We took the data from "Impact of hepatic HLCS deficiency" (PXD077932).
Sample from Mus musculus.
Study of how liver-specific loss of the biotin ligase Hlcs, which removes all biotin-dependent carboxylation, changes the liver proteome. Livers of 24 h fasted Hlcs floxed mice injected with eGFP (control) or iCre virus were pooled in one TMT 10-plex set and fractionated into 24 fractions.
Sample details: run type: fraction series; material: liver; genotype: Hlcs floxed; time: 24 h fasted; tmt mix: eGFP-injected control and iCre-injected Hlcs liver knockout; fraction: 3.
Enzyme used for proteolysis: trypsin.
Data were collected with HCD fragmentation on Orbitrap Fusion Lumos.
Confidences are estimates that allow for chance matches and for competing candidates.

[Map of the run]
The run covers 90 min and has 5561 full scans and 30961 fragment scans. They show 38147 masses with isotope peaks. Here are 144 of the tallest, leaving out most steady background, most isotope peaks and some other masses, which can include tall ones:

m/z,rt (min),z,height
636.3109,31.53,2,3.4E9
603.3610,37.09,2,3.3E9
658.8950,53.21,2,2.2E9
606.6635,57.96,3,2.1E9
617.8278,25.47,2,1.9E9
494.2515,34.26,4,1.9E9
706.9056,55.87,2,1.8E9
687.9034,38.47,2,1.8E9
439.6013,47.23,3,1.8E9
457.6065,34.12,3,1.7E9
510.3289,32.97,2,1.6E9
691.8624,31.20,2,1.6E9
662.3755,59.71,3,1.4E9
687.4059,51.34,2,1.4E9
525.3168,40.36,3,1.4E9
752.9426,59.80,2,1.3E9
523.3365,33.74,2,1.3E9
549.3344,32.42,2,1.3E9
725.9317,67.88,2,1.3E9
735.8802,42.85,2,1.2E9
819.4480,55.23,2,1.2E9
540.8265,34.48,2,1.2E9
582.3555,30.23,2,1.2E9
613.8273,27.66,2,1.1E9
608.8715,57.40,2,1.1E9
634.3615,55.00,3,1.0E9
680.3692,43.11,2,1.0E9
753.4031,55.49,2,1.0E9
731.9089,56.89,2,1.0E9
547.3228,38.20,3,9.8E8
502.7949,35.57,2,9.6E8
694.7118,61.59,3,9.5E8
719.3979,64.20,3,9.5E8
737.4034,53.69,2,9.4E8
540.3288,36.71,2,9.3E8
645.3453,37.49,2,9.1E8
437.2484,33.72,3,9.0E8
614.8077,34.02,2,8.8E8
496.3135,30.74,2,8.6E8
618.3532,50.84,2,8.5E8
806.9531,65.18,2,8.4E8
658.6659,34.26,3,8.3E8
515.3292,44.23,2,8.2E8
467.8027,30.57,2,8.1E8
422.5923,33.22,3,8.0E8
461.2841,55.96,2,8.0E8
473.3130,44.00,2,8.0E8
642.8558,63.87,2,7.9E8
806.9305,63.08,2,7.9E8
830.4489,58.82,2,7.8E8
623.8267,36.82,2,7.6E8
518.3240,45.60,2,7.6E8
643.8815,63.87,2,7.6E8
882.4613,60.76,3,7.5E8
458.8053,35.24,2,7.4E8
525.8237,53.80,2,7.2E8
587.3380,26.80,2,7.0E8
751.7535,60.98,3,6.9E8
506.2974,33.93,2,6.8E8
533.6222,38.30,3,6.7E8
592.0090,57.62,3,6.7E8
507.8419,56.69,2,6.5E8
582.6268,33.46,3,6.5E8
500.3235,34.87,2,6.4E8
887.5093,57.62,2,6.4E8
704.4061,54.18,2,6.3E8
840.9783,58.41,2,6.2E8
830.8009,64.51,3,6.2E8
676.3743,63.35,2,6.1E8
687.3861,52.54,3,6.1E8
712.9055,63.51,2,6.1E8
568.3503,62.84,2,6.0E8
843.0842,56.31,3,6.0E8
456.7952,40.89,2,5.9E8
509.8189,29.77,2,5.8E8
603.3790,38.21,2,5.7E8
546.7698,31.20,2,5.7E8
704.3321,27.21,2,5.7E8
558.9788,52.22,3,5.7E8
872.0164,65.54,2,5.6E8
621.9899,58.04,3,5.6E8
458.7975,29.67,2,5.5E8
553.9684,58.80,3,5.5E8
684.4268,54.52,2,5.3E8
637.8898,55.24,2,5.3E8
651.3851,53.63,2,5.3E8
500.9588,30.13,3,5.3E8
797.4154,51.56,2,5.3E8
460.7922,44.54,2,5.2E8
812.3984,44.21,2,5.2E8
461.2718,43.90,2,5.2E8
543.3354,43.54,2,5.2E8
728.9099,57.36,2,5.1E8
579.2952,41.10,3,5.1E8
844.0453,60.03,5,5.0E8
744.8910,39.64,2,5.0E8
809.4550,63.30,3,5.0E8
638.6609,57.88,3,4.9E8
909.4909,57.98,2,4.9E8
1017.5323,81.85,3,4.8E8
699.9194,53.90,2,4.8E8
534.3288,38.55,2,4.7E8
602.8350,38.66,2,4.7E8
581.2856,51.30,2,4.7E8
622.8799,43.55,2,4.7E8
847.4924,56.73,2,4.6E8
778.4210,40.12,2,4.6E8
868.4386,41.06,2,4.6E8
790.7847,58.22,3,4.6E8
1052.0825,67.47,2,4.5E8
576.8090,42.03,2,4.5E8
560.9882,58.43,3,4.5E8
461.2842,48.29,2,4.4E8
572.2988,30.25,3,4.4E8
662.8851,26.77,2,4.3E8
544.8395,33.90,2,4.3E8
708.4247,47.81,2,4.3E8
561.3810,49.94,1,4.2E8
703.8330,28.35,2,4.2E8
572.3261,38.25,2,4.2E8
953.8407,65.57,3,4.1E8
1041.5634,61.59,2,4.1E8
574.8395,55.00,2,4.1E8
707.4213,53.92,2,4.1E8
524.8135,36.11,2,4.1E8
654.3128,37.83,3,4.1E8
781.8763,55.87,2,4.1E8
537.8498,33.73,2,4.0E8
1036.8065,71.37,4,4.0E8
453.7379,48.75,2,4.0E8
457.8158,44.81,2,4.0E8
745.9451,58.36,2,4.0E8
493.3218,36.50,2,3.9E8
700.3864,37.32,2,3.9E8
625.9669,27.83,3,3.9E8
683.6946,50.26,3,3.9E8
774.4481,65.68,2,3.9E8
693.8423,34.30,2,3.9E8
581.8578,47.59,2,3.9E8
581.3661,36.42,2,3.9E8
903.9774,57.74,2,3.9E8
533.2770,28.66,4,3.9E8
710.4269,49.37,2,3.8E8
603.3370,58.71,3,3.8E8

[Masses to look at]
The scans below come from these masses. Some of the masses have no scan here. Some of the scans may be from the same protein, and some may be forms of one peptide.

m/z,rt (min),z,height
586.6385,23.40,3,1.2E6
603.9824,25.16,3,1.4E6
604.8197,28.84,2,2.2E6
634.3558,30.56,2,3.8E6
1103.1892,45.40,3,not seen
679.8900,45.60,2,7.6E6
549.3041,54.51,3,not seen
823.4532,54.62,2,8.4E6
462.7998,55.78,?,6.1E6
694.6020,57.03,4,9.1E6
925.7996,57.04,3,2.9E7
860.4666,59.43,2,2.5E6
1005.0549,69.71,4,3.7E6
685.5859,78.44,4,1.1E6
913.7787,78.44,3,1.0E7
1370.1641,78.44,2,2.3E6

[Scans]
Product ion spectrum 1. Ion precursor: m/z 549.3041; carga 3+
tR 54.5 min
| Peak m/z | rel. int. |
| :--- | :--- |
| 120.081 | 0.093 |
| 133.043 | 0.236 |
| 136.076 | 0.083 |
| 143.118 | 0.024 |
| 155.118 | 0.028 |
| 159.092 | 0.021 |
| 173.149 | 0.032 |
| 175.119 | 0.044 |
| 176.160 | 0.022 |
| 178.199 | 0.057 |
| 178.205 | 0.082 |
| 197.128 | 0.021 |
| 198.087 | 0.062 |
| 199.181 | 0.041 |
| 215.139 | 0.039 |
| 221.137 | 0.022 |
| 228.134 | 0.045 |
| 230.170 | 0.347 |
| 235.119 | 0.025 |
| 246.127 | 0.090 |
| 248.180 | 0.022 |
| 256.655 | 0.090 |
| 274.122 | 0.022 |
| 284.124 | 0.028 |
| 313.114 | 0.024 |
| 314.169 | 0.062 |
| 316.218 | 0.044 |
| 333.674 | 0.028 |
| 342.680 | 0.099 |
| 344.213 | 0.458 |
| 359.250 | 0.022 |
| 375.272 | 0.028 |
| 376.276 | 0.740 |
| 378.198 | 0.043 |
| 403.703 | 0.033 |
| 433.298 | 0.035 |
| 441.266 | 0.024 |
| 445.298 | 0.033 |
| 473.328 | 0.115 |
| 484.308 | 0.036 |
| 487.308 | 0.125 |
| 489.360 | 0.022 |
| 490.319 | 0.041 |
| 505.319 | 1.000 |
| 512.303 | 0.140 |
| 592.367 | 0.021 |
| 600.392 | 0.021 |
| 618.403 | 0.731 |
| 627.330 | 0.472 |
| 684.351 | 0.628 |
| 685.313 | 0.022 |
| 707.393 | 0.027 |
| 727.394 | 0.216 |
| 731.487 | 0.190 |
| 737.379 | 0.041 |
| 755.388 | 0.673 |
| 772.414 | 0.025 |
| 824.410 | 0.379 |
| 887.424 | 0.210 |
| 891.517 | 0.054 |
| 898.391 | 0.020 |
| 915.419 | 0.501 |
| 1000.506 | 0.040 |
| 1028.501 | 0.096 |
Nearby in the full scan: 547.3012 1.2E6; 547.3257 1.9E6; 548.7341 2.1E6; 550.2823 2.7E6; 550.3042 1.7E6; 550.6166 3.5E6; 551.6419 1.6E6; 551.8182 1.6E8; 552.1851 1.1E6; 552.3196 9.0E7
Proposed sequence: [TMT6plex]-NPADGAC[Carbamidomethyl]LLEK[TMT6plex], confident, 99%
Explained peaks: 505.319: y2; 376.276: y1; 618.403: y3; 755.388: b6; 684.351: b5; 915.419: b7; 627.330: b4; 344.213: b1; 230.170: cleaved tag; 133.043: Imm-C(cam); 727.394: a6; 887.424: a7; 731.487: y4; 512.303: b3; 487.308: y2-18; 1028.501: b8; 246.127: internal C[Carbamidomethyl]L-28; 891.517: y5; 316.218: a1; 737.379: b6-18; 1000.506: a8; 484.308: a3; 284.124: internal PAD; 441.266: b2; 359.250: y1-17; 274.122: internal C[Carbamidomethyl]L; 600.392: y3-18; 898.391: b7-17

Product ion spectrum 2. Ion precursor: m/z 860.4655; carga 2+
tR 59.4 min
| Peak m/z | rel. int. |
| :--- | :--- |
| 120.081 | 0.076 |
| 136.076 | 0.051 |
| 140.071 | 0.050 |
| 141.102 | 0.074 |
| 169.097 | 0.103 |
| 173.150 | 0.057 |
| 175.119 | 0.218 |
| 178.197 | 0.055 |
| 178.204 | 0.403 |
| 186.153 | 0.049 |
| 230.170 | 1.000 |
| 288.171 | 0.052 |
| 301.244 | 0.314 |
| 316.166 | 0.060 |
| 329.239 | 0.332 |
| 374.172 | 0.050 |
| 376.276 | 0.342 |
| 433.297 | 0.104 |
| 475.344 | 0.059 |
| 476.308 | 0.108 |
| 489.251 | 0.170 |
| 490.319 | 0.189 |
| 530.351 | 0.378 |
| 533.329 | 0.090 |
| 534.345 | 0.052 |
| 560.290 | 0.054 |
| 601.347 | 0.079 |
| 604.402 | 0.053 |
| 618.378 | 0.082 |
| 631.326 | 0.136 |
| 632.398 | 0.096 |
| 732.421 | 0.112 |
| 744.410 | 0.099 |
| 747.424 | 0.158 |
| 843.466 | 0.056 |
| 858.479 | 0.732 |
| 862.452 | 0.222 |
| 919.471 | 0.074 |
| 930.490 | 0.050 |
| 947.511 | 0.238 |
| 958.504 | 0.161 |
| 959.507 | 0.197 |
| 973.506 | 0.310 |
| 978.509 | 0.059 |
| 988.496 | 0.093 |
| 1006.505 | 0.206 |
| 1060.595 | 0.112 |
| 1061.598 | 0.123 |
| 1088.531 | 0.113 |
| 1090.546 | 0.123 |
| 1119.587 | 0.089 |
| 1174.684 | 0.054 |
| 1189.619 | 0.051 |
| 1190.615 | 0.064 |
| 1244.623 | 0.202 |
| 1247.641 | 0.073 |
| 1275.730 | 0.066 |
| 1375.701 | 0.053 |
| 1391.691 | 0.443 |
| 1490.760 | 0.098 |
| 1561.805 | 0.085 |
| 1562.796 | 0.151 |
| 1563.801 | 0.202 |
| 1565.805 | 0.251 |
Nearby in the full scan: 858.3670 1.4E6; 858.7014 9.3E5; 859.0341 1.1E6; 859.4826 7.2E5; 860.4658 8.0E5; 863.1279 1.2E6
Proposed sequence: [TMT6plex]-VFGVDDGSLQQVAR, confident, 99%
Explained peaks: 230.170: cleaved tag; 858.479: y8; 1391.691: y13; 329.239: b1; 301.244: a1; 973.506: y9; 862.452: b6; 175.119: y1; 1006.505: b8; 1244.623: y12; 747.424: b5; 1088.531: y10; 476.308: b2; 632.398: b4; 988.496: b8-18; 533.329: b3; 1119.587: b9; 601.347: y5; 120.081: Imm-F; 919.471: b7; 1247.641: b10; 978.509: a8; 1375.701: b11; 604.402: a4

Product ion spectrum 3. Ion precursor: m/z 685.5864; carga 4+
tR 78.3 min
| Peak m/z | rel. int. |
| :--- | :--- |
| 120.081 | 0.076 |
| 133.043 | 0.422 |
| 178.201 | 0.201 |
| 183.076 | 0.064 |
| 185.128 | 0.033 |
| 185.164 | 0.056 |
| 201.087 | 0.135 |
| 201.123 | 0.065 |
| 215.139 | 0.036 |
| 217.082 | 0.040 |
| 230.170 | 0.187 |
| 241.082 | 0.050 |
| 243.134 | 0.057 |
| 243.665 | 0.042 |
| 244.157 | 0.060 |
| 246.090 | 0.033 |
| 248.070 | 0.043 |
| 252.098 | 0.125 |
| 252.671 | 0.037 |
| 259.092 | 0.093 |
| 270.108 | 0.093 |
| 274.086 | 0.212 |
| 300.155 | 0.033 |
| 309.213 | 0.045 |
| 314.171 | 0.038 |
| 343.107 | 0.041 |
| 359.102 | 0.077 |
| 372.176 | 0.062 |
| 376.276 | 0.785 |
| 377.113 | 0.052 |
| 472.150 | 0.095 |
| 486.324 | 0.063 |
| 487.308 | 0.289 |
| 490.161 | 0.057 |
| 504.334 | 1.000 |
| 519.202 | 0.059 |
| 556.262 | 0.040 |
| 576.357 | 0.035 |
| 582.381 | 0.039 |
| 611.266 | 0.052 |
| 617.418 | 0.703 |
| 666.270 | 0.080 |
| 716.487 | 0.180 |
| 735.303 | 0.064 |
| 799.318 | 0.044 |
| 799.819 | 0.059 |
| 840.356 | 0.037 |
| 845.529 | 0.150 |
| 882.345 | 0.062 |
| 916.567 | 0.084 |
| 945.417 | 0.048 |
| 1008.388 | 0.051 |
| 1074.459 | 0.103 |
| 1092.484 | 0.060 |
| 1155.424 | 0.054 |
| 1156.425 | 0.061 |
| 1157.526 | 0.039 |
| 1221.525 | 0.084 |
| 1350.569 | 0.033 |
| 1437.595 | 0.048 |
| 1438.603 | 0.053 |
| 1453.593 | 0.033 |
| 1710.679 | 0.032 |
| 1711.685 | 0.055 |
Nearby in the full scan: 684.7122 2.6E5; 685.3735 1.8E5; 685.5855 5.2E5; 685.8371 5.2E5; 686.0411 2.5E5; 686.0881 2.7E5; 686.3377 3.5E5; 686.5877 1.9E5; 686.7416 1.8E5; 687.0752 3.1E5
Proposed sequence: [Acetyl]-AC[Carbamidomethyl]SEFSFHM[Oxidation]PSLEELAEVLQK[TMT6plex], confident, 99%
Explained peaks: 504.334: y2; 376.276: y1; 617.418: y3; 133.043: Imm-C(cam); 487.308: y2-17; 274.086: b2; 230.170: cleaved tag; 716.487: y4; 845.529: y5; 201.087: internal AE; 472.150: b4-18; 259.092: internal EE; 916.567: y6; 359.102: internal C[Carbamidomethyl]SE-18; 120.081: Imm-F; 201.123: internal SL; 183.076: internal AE-18; 486.324: y2-18; 372.176: internal LEE; 1156.425: b9 13C; 244.157: y2-17^2; 519.202: internal SFHM[Oxidation]; 243.134: internal LE; 490.161: b4; 1711.685: b14 13C; 1155.424: b9; 377.113: internal C[Carbamidomethyl]SE; 1008.388: b8; 241.082: internal EE-18; 309.213: y3^2; 248.070: internal C[Carbamidomethyl]S; 343.107: b3-18; 217.082: internal SE; 556.262: internal PSLEE; 314.171: internal ELA; 252.671: y2^2; 215.139: internal LE-28; 246.090: a2; 185.128: internal LA; 300.155: internal AEV; 1710.679: b14

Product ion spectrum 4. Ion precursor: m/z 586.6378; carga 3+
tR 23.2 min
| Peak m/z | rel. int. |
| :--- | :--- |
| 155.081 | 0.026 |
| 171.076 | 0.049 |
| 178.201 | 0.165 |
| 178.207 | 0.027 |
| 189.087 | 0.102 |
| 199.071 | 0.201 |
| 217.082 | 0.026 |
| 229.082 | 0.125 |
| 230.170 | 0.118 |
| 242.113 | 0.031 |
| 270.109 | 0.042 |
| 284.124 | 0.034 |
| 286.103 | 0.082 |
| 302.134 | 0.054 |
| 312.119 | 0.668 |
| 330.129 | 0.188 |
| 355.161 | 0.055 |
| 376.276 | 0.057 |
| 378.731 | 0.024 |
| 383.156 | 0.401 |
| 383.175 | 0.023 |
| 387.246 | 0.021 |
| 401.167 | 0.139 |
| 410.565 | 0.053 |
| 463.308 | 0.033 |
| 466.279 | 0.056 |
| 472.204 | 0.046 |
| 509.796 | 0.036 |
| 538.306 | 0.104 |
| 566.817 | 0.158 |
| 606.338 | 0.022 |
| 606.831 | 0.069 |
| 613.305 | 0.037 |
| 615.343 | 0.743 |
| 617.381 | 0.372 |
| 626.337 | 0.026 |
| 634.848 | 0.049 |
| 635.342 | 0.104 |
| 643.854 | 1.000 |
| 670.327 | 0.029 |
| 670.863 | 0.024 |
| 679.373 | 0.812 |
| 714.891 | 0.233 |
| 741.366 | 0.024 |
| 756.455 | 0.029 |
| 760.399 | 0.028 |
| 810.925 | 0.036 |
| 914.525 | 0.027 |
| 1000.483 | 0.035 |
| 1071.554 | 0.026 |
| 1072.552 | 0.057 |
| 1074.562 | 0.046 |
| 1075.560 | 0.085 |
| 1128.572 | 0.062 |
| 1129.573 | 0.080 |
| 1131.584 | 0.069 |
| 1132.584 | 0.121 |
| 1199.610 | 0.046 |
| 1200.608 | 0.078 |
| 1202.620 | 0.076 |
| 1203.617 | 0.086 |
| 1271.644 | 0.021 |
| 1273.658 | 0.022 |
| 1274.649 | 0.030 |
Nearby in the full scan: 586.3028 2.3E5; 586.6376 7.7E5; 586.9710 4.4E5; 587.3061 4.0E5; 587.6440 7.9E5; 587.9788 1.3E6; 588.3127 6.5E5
Proposed sequence: [Acetyl]-ADTAAGPGGSGTRPGSK[TMT6plex], confident, 99%
Explained peaks: 643.854: y12^2; 679.373: y13^2; 615.343: y11^2; 312.119: b3-18; 383.156: b4-18; 617.381: y4; 714.891: y14^2; 199.071: internal DT-18; 330.129: b3; 566.817: y10^2; 401.167: b4; 229.082: b2; 230.170: cleaved tag; 635.342: y12-17^2; 538.306: y9^2; 189.087: internal DT-28; 606.831: y11-17^2; 376.276: y1; 466.279: y7^2; 302.134: a3; 634.848: y12-18^2; 472.204: b5; 509.796: y8^2; 463.308: y2; 242.113: internal PGS; 756.455: y5-17; 914.525: y7-17; 155.081: internal GP; 217.082: internal DT; 670.863: y13-17^2; 378.731: y5-17^2; 606.338: y11-18^2; 387.246: y5^2

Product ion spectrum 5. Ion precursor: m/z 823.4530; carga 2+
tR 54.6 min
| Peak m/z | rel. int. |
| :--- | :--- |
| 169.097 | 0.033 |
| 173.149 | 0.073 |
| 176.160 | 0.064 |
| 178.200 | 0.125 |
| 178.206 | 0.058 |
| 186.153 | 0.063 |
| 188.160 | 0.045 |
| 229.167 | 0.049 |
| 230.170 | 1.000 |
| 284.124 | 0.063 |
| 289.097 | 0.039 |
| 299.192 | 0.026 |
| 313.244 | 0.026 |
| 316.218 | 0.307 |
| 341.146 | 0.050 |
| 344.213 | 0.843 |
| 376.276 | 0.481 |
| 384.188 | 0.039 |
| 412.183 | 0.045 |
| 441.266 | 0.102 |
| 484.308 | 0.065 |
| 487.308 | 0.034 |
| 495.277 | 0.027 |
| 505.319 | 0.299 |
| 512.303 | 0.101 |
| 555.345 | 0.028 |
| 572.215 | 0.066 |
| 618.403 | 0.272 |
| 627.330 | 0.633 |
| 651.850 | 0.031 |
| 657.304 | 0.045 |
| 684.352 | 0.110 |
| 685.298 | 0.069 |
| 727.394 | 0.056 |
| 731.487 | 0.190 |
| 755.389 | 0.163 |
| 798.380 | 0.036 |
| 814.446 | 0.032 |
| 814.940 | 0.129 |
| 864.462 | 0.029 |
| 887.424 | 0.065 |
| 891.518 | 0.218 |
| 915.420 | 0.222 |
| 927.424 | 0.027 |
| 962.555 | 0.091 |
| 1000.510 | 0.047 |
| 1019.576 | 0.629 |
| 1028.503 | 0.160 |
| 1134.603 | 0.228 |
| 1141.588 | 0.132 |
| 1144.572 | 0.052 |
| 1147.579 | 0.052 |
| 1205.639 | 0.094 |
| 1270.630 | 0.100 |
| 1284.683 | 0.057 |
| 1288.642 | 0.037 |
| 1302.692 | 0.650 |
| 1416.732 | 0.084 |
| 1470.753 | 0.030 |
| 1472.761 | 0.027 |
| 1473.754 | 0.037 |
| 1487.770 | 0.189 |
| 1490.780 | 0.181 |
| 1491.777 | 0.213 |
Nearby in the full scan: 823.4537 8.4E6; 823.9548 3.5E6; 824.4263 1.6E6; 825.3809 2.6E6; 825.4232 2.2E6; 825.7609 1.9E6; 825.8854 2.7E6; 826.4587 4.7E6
The same neutral mass as scan 1, in a different charge state and at about the same time. Shared peaks include scan 1's b6, b7, b8, y1, y2, y3, y4 and y5.
Proposed sequence: [TMT6plex]-NPADGAC[Carbamidomethyl]LLEK[TMT6plex], confident, 99%
Explained peaks: 230.170: cleaved tag; 344.213: b1; 1302.692: y10; 627.330: b4; 1019.576: y7; 376.276: y1; 316.218: a1; 505.319: y2; 618.403: y3; 1134.603: y8; 915.420: b7; 891.518: y5; 731.487: y4; 755.389: b6; 1028.503: b8; 1141.588: b9; 814.940: p-17^2; 684.352: b5; 441.266: b2; 512.303: b3; 1270.630: b10; 1205.639: y9; 962.555: y6; 572.215: internal PADGAC[Carbamidomethyl]; 484.308: a3; 887.424: a7; 284.124: internal PAD; 1284.683: y10-18; 727.394: a6; 341.146: internal PADG; 1000.510: a8; 412.183: internal PADGA; 289.097: internal GAC[Carbamidomethyl]; 487.308: y2-18; 169.097: internal PA; 814.446: p-18^2; 651.850: y10^2; 495.277: b3-17

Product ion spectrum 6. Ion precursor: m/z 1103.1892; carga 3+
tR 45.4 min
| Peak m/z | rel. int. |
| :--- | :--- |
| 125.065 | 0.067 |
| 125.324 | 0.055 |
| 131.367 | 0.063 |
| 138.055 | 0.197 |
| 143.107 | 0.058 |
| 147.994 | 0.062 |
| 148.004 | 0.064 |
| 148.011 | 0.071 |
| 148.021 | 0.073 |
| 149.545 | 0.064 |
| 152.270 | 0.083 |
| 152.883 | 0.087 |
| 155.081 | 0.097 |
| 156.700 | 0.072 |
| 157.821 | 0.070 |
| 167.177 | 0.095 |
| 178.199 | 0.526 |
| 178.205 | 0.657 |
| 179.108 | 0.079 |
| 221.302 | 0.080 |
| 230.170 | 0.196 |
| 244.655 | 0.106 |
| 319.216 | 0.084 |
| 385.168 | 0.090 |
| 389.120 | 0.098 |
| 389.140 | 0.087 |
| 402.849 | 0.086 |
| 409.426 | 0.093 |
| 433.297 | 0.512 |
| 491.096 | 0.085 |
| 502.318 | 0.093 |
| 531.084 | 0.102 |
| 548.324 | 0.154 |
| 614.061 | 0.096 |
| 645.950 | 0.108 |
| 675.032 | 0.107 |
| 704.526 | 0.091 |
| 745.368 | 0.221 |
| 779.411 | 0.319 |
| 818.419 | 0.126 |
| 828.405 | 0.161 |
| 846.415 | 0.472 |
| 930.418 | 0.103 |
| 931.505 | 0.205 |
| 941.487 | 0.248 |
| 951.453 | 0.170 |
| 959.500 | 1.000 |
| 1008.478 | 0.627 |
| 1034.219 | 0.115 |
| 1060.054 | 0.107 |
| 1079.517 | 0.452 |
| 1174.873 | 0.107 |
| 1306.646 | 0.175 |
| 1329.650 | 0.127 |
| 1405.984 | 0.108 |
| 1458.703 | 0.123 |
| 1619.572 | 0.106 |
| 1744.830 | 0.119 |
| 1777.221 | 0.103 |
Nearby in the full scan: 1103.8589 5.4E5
Proposed sequence: [TMT6plex]-ENQGSTLPGSEEASQQENLAGGDSGSDGK[TMT6plex], fairly confident, 90%
Explained peaks: 959.500: b7; 1008.478: y9; 433.297: y2; 846.415: b6; 1079.517: y10; 779.411: y6; 941.487: b7-18; 745.368: b5; 931.505: a7; 230.170: cleaved tag; 1306.646: y12; 951.453: y8; 828.405: b6-18; 548.324: y3; 1329.650: b11; 818.419: a6; 1458.703: b12; 1744.830: b15; 155.081: internal PG

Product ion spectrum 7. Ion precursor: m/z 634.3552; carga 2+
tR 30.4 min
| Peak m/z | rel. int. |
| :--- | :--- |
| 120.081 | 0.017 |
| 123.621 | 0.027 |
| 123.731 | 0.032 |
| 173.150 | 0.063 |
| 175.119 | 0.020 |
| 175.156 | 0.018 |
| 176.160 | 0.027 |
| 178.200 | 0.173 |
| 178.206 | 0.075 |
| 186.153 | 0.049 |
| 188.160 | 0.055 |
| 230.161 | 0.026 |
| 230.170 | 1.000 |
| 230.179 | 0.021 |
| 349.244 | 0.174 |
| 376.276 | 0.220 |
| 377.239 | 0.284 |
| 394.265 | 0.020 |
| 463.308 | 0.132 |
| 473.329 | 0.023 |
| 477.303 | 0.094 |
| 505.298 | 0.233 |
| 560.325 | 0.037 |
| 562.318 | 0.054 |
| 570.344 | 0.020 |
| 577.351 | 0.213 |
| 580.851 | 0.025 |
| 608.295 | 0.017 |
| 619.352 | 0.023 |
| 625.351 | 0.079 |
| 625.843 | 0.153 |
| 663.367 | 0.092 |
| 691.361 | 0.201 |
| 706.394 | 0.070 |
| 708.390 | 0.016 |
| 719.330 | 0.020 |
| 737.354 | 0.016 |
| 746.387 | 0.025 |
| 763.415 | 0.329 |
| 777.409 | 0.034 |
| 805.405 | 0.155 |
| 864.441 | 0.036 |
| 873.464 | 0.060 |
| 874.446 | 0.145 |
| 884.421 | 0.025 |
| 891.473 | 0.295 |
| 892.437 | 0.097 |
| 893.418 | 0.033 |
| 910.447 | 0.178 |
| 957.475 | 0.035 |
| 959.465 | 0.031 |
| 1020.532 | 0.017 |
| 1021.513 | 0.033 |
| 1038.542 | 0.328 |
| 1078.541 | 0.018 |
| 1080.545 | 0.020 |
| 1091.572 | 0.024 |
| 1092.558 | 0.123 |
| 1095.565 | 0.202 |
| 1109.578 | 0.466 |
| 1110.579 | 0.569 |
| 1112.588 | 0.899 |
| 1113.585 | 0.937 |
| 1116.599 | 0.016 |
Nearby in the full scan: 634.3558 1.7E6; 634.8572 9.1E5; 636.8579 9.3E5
Proposed sequence: [TMT6plex]-FQGENSK[TMT6plex], confident, 99%
Explained peaks: 230.170: cleaved tag; 763.415: y5; 891.473: y6; 377.239: b1; 505.298: b2; 376.276: y1; 577.351: y3; 691.361: b4; 349.244: a1; 805.405: b5; 625.843: p-17^2; 874.446: y6-17; 463.308: y2; 892.437: b6; 477.303: a2; 663.367: a4; 625.351: p-18^2; 706.394: y4; 873.464: y6-18; 562.318: b3; 560.325: y3-17; 864.441: a6; 777.409: a5; 746.387: y5-17; 120.081: Imm-F

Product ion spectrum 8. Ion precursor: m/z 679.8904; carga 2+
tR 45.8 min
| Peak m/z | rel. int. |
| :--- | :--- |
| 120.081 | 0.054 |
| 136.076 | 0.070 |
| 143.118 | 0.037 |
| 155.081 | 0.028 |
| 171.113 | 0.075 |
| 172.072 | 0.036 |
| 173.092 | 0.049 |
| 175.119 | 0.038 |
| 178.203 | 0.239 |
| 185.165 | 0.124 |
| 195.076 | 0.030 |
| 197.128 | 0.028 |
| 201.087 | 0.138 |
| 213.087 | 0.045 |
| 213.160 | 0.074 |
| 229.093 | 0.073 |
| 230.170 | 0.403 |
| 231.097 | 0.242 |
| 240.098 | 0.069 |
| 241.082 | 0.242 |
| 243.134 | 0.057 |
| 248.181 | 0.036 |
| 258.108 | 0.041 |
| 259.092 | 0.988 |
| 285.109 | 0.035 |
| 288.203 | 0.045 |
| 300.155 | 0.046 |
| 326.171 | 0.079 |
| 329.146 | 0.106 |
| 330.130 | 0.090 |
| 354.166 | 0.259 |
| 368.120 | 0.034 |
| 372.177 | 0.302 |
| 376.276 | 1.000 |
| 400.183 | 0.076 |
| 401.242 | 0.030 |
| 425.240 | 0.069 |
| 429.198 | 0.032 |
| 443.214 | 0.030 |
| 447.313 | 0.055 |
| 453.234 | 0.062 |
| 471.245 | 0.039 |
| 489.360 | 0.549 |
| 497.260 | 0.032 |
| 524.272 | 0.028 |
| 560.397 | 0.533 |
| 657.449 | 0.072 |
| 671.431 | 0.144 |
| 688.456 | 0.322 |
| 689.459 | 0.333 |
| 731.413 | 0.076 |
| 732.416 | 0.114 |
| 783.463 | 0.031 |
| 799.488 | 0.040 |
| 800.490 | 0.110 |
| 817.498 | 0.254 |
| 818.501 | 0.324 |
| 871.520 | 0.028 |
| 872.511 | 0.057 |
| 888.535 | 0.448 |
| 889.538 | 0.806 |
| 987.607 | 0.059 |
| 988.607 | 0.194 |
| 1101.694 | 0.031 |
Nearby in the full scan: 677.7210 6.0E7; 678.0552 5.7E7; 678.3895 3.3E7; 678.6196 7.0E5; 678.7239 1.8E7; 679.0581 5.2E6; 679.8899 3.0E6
Proposed sequence: EELVAEQAIK[TMT6plex], tentative, 50%; or EELVAEQALK[TMT6plex], tentative, 50%
The sequence fits with Ile and with Leu.
Explained peaks for the leading candidate: 376.276: y1; 259.092: b2; 489.360: y2; 560.397: y3; 888.535: y6; 230.170: cleaved tag; 688.456: y4; 372.177: b3; 354.166: b3-18; 817.498: y5; 231.097: a2; 241.082: b2-18; 671.431: y4-17; 201.087: internal AE; 185.165: internal LV-28; 329.146: internal AEQ; 400.183: internal AEQA; 171.113: internal VA; 213.160: internal LV; 240.098: internal EQ-18; 453.234: b4-18; 987.607: y7; 243.134: internal EL; 173.092: internal AE-28; 300.155: internal VAE; 258.108: internal EQ; 799.488: y5-18; 471.245: b4; 143.118: internal VA-28; 524.272: b5-18

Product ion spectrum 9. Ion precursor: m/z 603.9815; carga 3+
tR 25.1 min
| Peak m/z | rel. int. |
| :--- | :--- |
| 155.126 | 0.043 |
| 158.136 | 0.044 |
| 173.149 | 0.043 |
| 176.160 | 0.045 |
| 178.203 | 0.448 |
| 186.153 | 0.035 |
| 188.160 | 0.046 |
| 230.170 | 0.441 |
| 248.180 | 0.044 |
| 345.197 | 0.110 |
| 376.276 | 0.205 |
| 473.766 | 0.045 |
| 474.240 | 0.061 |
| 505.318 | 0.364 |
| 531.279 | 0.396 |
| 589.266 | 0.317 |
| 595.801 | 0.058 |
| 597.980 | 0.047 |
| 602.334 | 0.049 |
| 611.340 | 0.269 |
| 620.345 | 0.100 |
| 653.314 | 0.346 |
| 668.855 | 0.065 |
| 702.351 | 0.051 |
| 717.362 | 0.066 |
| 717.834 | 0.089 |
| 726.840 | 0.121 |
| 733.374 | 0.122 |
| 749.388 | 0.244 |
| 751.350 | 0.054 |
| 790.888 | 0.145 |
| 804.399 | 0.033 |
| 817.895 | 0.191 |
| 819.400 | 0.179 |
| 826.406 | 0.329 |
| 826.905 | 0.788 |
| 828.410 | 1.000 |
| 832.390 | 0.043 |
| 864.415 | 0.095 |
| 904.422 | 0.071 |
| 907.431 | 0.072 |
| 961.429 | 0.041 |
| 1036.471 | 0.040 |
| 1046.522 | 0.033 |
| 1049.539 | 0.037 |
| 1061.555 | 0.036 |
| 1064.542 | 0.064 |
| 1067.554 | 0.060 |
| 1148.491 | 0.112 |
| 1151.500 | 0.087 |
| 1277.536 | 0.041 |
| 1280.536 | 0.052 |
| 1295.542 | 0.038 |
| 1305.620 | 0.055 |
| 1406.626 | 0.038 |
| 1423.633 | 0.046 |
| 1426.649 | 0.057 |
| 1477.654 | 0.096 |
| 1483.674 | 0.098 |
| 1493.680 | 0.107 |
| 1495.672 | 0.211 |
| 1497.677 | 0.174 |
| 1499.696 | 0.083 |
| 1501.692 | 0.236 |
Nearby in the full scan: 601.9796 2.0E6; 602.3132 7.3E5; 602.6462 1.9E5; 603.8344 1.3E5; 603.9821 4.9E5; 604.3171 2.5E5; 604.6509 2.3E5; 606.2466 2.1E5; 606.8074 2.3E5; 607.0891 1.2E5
Proposed sequence: [TMT6plex]-DEDK[TMT6plex]DEDEK[TMT6plex], confident, 99%
Explained peaks: 230.170: cleaved tag; 531.279: b5^2; 505.318: y2; 653.314: b7^2; 589.266: b3; 611.340: y6^2; 749.388: y4; 376.276: y1; 733.374: y8^2; 345.197: b1; 620.345: y3; 864.415: y5; 717.834: b8^2; 717.362: internal EDK[TMT6plex]D; 668.855: y7^2; 474.240: b2; 595.801: b6^2; 1305.620: b7; 602.334: y3-18; 597.980: p-18^3; 473.766: b4^2; 1061.555: b5

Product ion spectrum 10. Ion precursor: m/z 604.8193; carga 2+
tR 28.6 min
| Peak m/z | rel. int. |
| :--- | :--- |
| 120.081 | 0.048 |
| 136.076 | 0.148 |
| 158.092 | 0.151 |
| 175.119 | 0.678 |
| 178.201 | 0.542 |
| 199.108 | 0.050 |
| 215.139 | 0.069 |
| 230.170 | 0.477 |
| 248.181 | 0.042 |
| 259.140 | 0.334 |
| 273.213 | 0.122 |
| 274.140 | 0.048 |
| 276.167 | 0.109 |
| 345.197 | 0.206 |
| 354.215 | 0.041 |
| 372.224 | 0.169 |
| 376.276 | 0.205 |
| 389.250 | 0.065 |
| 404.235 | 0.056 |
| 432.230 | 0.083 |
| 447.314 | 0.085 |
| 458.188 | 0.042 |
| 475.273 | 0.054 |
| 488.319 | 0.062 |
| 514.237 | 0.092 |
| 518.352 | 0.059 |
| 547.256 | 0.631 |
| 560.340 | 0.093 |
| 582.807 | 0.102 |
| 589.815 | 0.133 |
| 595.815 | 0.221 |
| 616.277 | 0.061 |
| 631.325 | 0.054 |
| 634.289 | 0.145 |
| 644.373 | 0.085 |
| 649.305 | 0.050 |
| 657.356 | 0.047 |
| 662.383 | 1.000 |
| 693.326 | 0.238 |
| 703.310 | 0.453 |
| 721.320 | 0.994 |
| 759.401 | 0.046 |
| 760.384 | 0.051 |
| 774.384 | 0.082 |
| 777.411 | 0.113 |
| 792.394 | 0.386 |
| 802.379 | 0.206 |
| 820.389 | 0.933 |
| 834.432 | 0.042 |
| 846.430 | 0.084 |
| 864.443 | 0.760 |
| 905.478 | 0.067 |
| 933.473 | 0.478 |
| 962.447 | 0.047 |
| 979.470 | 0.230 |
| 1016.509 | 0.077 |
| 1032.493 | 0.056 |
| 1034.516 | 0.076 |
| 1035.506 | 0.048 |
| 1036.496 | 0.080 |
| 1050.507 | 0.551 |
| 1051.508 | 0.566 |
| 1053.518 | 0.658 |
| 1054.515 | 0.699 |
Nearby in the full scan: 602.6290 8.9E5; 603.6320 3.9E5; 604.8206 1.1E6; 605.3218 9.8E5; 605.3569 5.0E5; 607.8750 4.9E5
Proposed sequence: [TMT6plex]-DSDSSVLTR, confident, 99%
Explained peaks: 662.383: y6; 721.320: b5; 820.389: b6; 864.443: y8; 175.119: y1; 547.256: b3; 933.473: b7; 230.170: cleaved tag; 703.310: b5-18; 792.394: a6; 259.140: y2-17; 693.326: a5; 595.815: p-18^2; 802.379: b6-18; 345.197: b1; 372.224: y3-17; 158.092: y1-17; 634.289: b4; 777.411: y7; 276.167: y2; 644.373: y6-18; 846.430: y8-18; 432.230: b2; 1016.509: b8-18; 1034.516: b8; 215.139: internal LT; 905.478: a7; 389.250: y3; 488.319: y4; 616.277: b4-18; 404.235: a2; 760.384: y7-17; 274.140: internal SSV; 759.401: y7-18

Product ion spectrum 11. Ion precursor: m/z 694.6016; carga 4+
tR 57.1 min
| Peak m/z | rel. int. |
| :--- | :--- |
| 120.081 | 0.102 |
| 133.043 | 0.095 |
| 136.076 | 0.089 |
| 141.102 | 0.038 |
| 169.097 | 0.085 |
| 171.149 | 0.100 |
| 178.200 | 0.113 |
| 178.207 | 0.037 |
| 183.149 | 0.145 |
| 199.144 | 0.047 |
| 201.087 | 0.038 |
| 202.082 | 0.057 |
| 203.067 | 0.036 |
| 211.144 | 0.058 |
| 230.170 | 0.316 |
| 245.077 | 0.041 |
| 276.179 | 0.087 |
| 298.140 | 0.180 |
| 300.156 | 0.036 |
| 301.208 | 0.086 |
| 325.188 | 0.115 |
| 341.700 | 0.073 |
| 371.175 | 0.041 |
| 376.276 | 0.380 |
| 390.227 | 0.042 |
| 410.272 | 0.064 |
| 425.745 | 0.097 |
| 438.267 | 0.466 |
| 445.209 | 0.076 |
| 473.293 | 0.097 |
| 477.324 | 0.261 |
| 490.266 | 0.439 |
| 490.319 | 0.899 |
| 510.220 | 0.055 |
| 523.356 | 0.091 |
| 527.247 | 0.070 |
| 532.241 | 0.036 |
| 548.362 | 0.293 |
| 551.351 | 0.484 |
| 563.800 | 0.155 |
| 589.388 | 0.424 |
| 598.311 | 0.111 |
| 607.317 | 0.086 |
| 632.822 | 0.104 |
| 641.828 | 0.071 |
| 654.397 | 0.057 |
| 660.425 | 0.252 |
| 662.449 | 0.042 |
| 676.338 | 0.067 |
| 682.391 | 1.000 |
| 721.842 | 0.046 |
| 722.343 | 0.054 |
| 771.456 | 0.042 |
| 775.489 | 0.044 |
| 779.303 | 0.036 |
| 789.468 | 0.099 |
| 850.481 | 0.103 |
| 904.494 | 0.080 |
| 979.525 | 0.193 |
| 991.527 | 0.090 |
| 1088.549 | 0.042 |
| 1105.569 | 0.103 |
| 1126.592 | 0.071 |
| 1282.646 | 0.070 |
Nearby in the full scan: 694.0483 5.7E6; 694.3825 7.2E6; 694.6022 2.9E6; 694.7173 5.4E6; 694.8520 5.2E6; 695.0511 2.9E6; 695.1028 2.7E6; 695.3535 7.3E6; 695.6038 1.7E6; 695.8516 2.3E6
Proposed sequence: [TMT6plex]-AHIMPAEFSSC[Carbamidomethyl]PLNSDEAVNK[TMT6plex], confident, 99%
Explained peaks: 682.391: b4; 490.319: y2; 551.351: b3; 438.267: b2; 490.266: b7^2; 589.388: y3; 376.276: y1; 230.170: cleaved tag; 660.425: y4; 979.525: b7; 298.140: internal PAE; 563.800: b8^2; 183.149: internal PL-28; 325.188: internal PLN; 598.311: b9-18^2; 850.481: b6; 1105.569: y8; 120.081: Imm-F; 789.468: y5; 473.293: y2-17; 425.745: b6^2; 133.043: Imm-C(cam); 523.356: a3; 991.527: y7; 276.179: b3^2; 301.208: b1; 607.317: b9^2; 169.097: internal PA; 904.494: y6; 445.209: internal PAEF; 341.700: b4^2; 641.828: b10-18^2; 1126.592: b8; 1282.646: b10-18; 527.247: internal PLNSD; 410.272: a2; 211.144: internal PL; 202.082: internal NS; 654.397: a4; 722.343: b11-18^2 13C; 721.842: b11-18^2; 1088.549: y8-17; 390.227: b5^2; 771.456: y5-18; 371.175: internal C[Carbamidomethyl]PL; 245.077: internal DE; 201.087: internal AE; 141.102: internal PA-28; 203.067: internal SD; 532.241: internal PAEFS; 300.156: internal EAV

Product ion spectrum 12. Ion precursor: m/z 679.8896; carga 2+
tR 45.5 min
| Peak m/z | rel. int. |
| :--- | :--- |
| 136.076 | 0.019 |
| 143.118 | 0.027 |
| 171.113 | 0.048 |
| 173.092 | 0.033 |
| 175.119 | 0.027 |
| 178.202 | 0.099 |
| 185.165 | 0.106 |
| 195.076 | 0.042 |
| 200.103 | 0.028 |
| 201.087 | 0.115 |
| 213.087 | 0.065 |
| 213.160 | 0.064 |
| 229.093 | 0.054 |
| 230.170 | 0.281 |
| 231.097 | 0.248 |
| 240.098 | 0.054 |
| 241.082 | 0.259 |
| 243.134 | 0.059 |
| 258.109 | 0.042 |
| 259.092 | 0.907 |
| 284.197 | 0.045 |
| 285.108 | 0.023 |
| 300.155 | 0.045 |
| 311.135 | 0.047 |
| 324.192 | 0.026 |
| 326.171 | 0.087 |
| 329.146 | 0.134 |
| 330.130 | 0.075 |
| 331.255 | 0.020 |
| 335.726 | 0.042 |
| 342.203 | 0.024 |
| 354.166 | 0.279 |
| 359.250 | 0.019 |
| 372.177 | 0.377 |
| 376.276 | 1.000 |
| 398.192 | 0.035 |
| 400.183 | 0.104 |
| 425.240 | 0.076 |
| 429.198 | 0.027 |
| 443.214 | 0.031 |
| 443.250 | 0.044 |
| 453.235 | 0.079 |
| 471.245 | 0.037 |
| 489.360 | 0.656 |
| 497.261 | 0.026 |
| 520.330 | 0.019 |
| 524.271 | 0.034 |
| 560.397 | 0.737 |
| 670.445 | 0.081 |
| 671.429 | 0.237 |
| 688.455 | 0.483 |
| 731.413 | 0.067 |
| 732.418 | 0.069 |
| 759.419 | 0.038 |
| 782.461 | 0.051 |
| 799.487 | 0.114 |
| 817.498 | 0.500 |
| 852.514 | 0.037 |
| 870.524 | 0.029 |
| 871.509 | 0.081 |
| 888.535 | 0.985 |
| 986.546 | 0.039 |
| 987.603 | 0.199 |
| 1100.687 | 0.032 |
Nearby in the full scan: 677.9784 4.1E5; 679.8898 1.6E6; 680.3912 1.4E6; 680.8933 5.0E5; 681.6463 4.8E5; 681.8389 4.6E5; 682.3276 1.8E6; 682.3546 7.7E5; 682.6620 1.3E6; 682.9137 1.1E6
Proposed sequence: EELVAEQAIK[TMT6plex], tentative, 50%; or EELVAEQALK[TMT6plex], tentative, 50%
The sequence fits with Ile and with Leu.
Explained peaks for the leading candidate: 376.276: y1; 888.535: y6; 259.092: b2; 560.397: y3; 489.360: y2; 817.498: y5; 688.455: y4; 372.177: b3; 230.170: cleaved tag; 354.166: b3-18; 241.082: b2-18; 231.097: a2; 671.429: y4-17; 987.603: y7; 329.146: internal AEQ; 201.087: internal AE; 799.487: y5-18; 185.165: internal LV-28; 400.183: internal AEQA; 670.445: y4-18; 871.509: y6-17; 453.235: b4-18; 213.160: internal LV; 243.134: internal EL; 240.098: internal EQ-18; 171.113: internal VA; 311.135: internal AEQ-18; 284.197: internal LVA; 300.155: internal VAE; 443.250: a4; 258.109: internal EQ; 471.245: b4; 524.271: b5-18; 173.092: internal AE-28; 1100.687: y8; 870.524: y6-18; 200.103: internal QA; 143.118: internal VA-28; 324.192: internal ELV-18; 342.203: internal ELV; 359.250: y1-17

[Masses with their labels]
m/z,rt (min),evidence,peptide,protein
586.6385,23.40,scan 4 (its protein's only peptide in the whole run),[Acetyl]-ADTAAGPGGSGTRPGSK[TMT6plex],Taf8 (rests on one peptide)
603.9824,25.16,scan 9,[TMT6plex]-DEDK[TMT6plex]DEDEK[TMT6plex],Ube3a
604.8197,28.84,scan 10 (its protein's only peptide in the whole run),[TMT6plex]-DSDSSVLTR,Tsc22d2 (rests on one peptide)
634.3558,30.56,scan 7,[TMT6plex]-FQGENSK[TMT6plex],Ccdc124
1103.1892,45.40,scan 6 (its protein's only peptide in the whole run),[TMT6plex]-ENQGSTLPGSEEASQQENLAGGDSGSDGK[TMT6plex],Naa12 (rests on one peptide)
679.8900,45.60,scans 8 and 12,EELVAEQAIK[TMT6plex] (I or L uncertain),Bzw1 (or a close relative)
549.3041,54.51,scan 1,[TMT6plex]-NPADGAC[Carbamidomethyl]LLEK[TMT6plex],Ester hydrolase C11orf54 homolog (Q91V76)
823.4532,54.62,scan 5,[TMT6plex]-NPADGAC[Carbamidomethyl]LLEK[TMT6plex],Ester hydrolase C11orf54 homolog (Q91V76)
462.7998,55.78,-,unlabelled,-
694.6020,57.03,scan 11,[TMT6plex]-AHIMPAEFSSC[Carbamidomethyl]PLNSDEAVNK[TMT6plex],Ester hydrolase C11orf54 homolog (Q91V76)
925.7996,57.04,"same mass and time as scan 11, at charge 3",[TMT6plex]-AHIMPAEFSSC[Carbamidomethyl]PLNSDEAVNK[TMT6plex],Ester hydrolase C11orf54 homolog (Q91V76)
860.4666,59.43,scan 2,[TMT6plex]-VFGVDDGSLQQVAR,Igtp
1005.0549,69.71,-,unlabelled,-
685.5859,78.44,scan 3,[Acetyl]-AC[Carbamidomethyl]SEFSFHM[Oxidation]PSLEELAEVLQK[TMT6plex],Ester hydrolase C11orf54 homolog (Q91V76)
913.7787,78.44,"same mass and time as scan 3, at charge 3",[Acetyl]-AC[Carbamidomethyl]SEFSFHM[Oxidation]PSLEELAEVLQK[TMT6plex],Ester hydrolase C11orf54 homolog (Q91V76)
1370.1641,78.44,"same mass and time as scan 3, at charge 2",[Acetyl]-AC[Carbamidomethyl]SEFSFHM[Oxidation]PSLEELAEVLQK[TMT6plex],Ester hydrolase C11orf54 homolog (Q91V76)

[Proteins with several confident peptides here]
- Scans 1, 3, 5 and 11: 3 peptides of Ester hydrolase C11orf54 homolog (Q91V76). These scans cover residues 2-22, 134-144 and 216-236 of its 315 residues.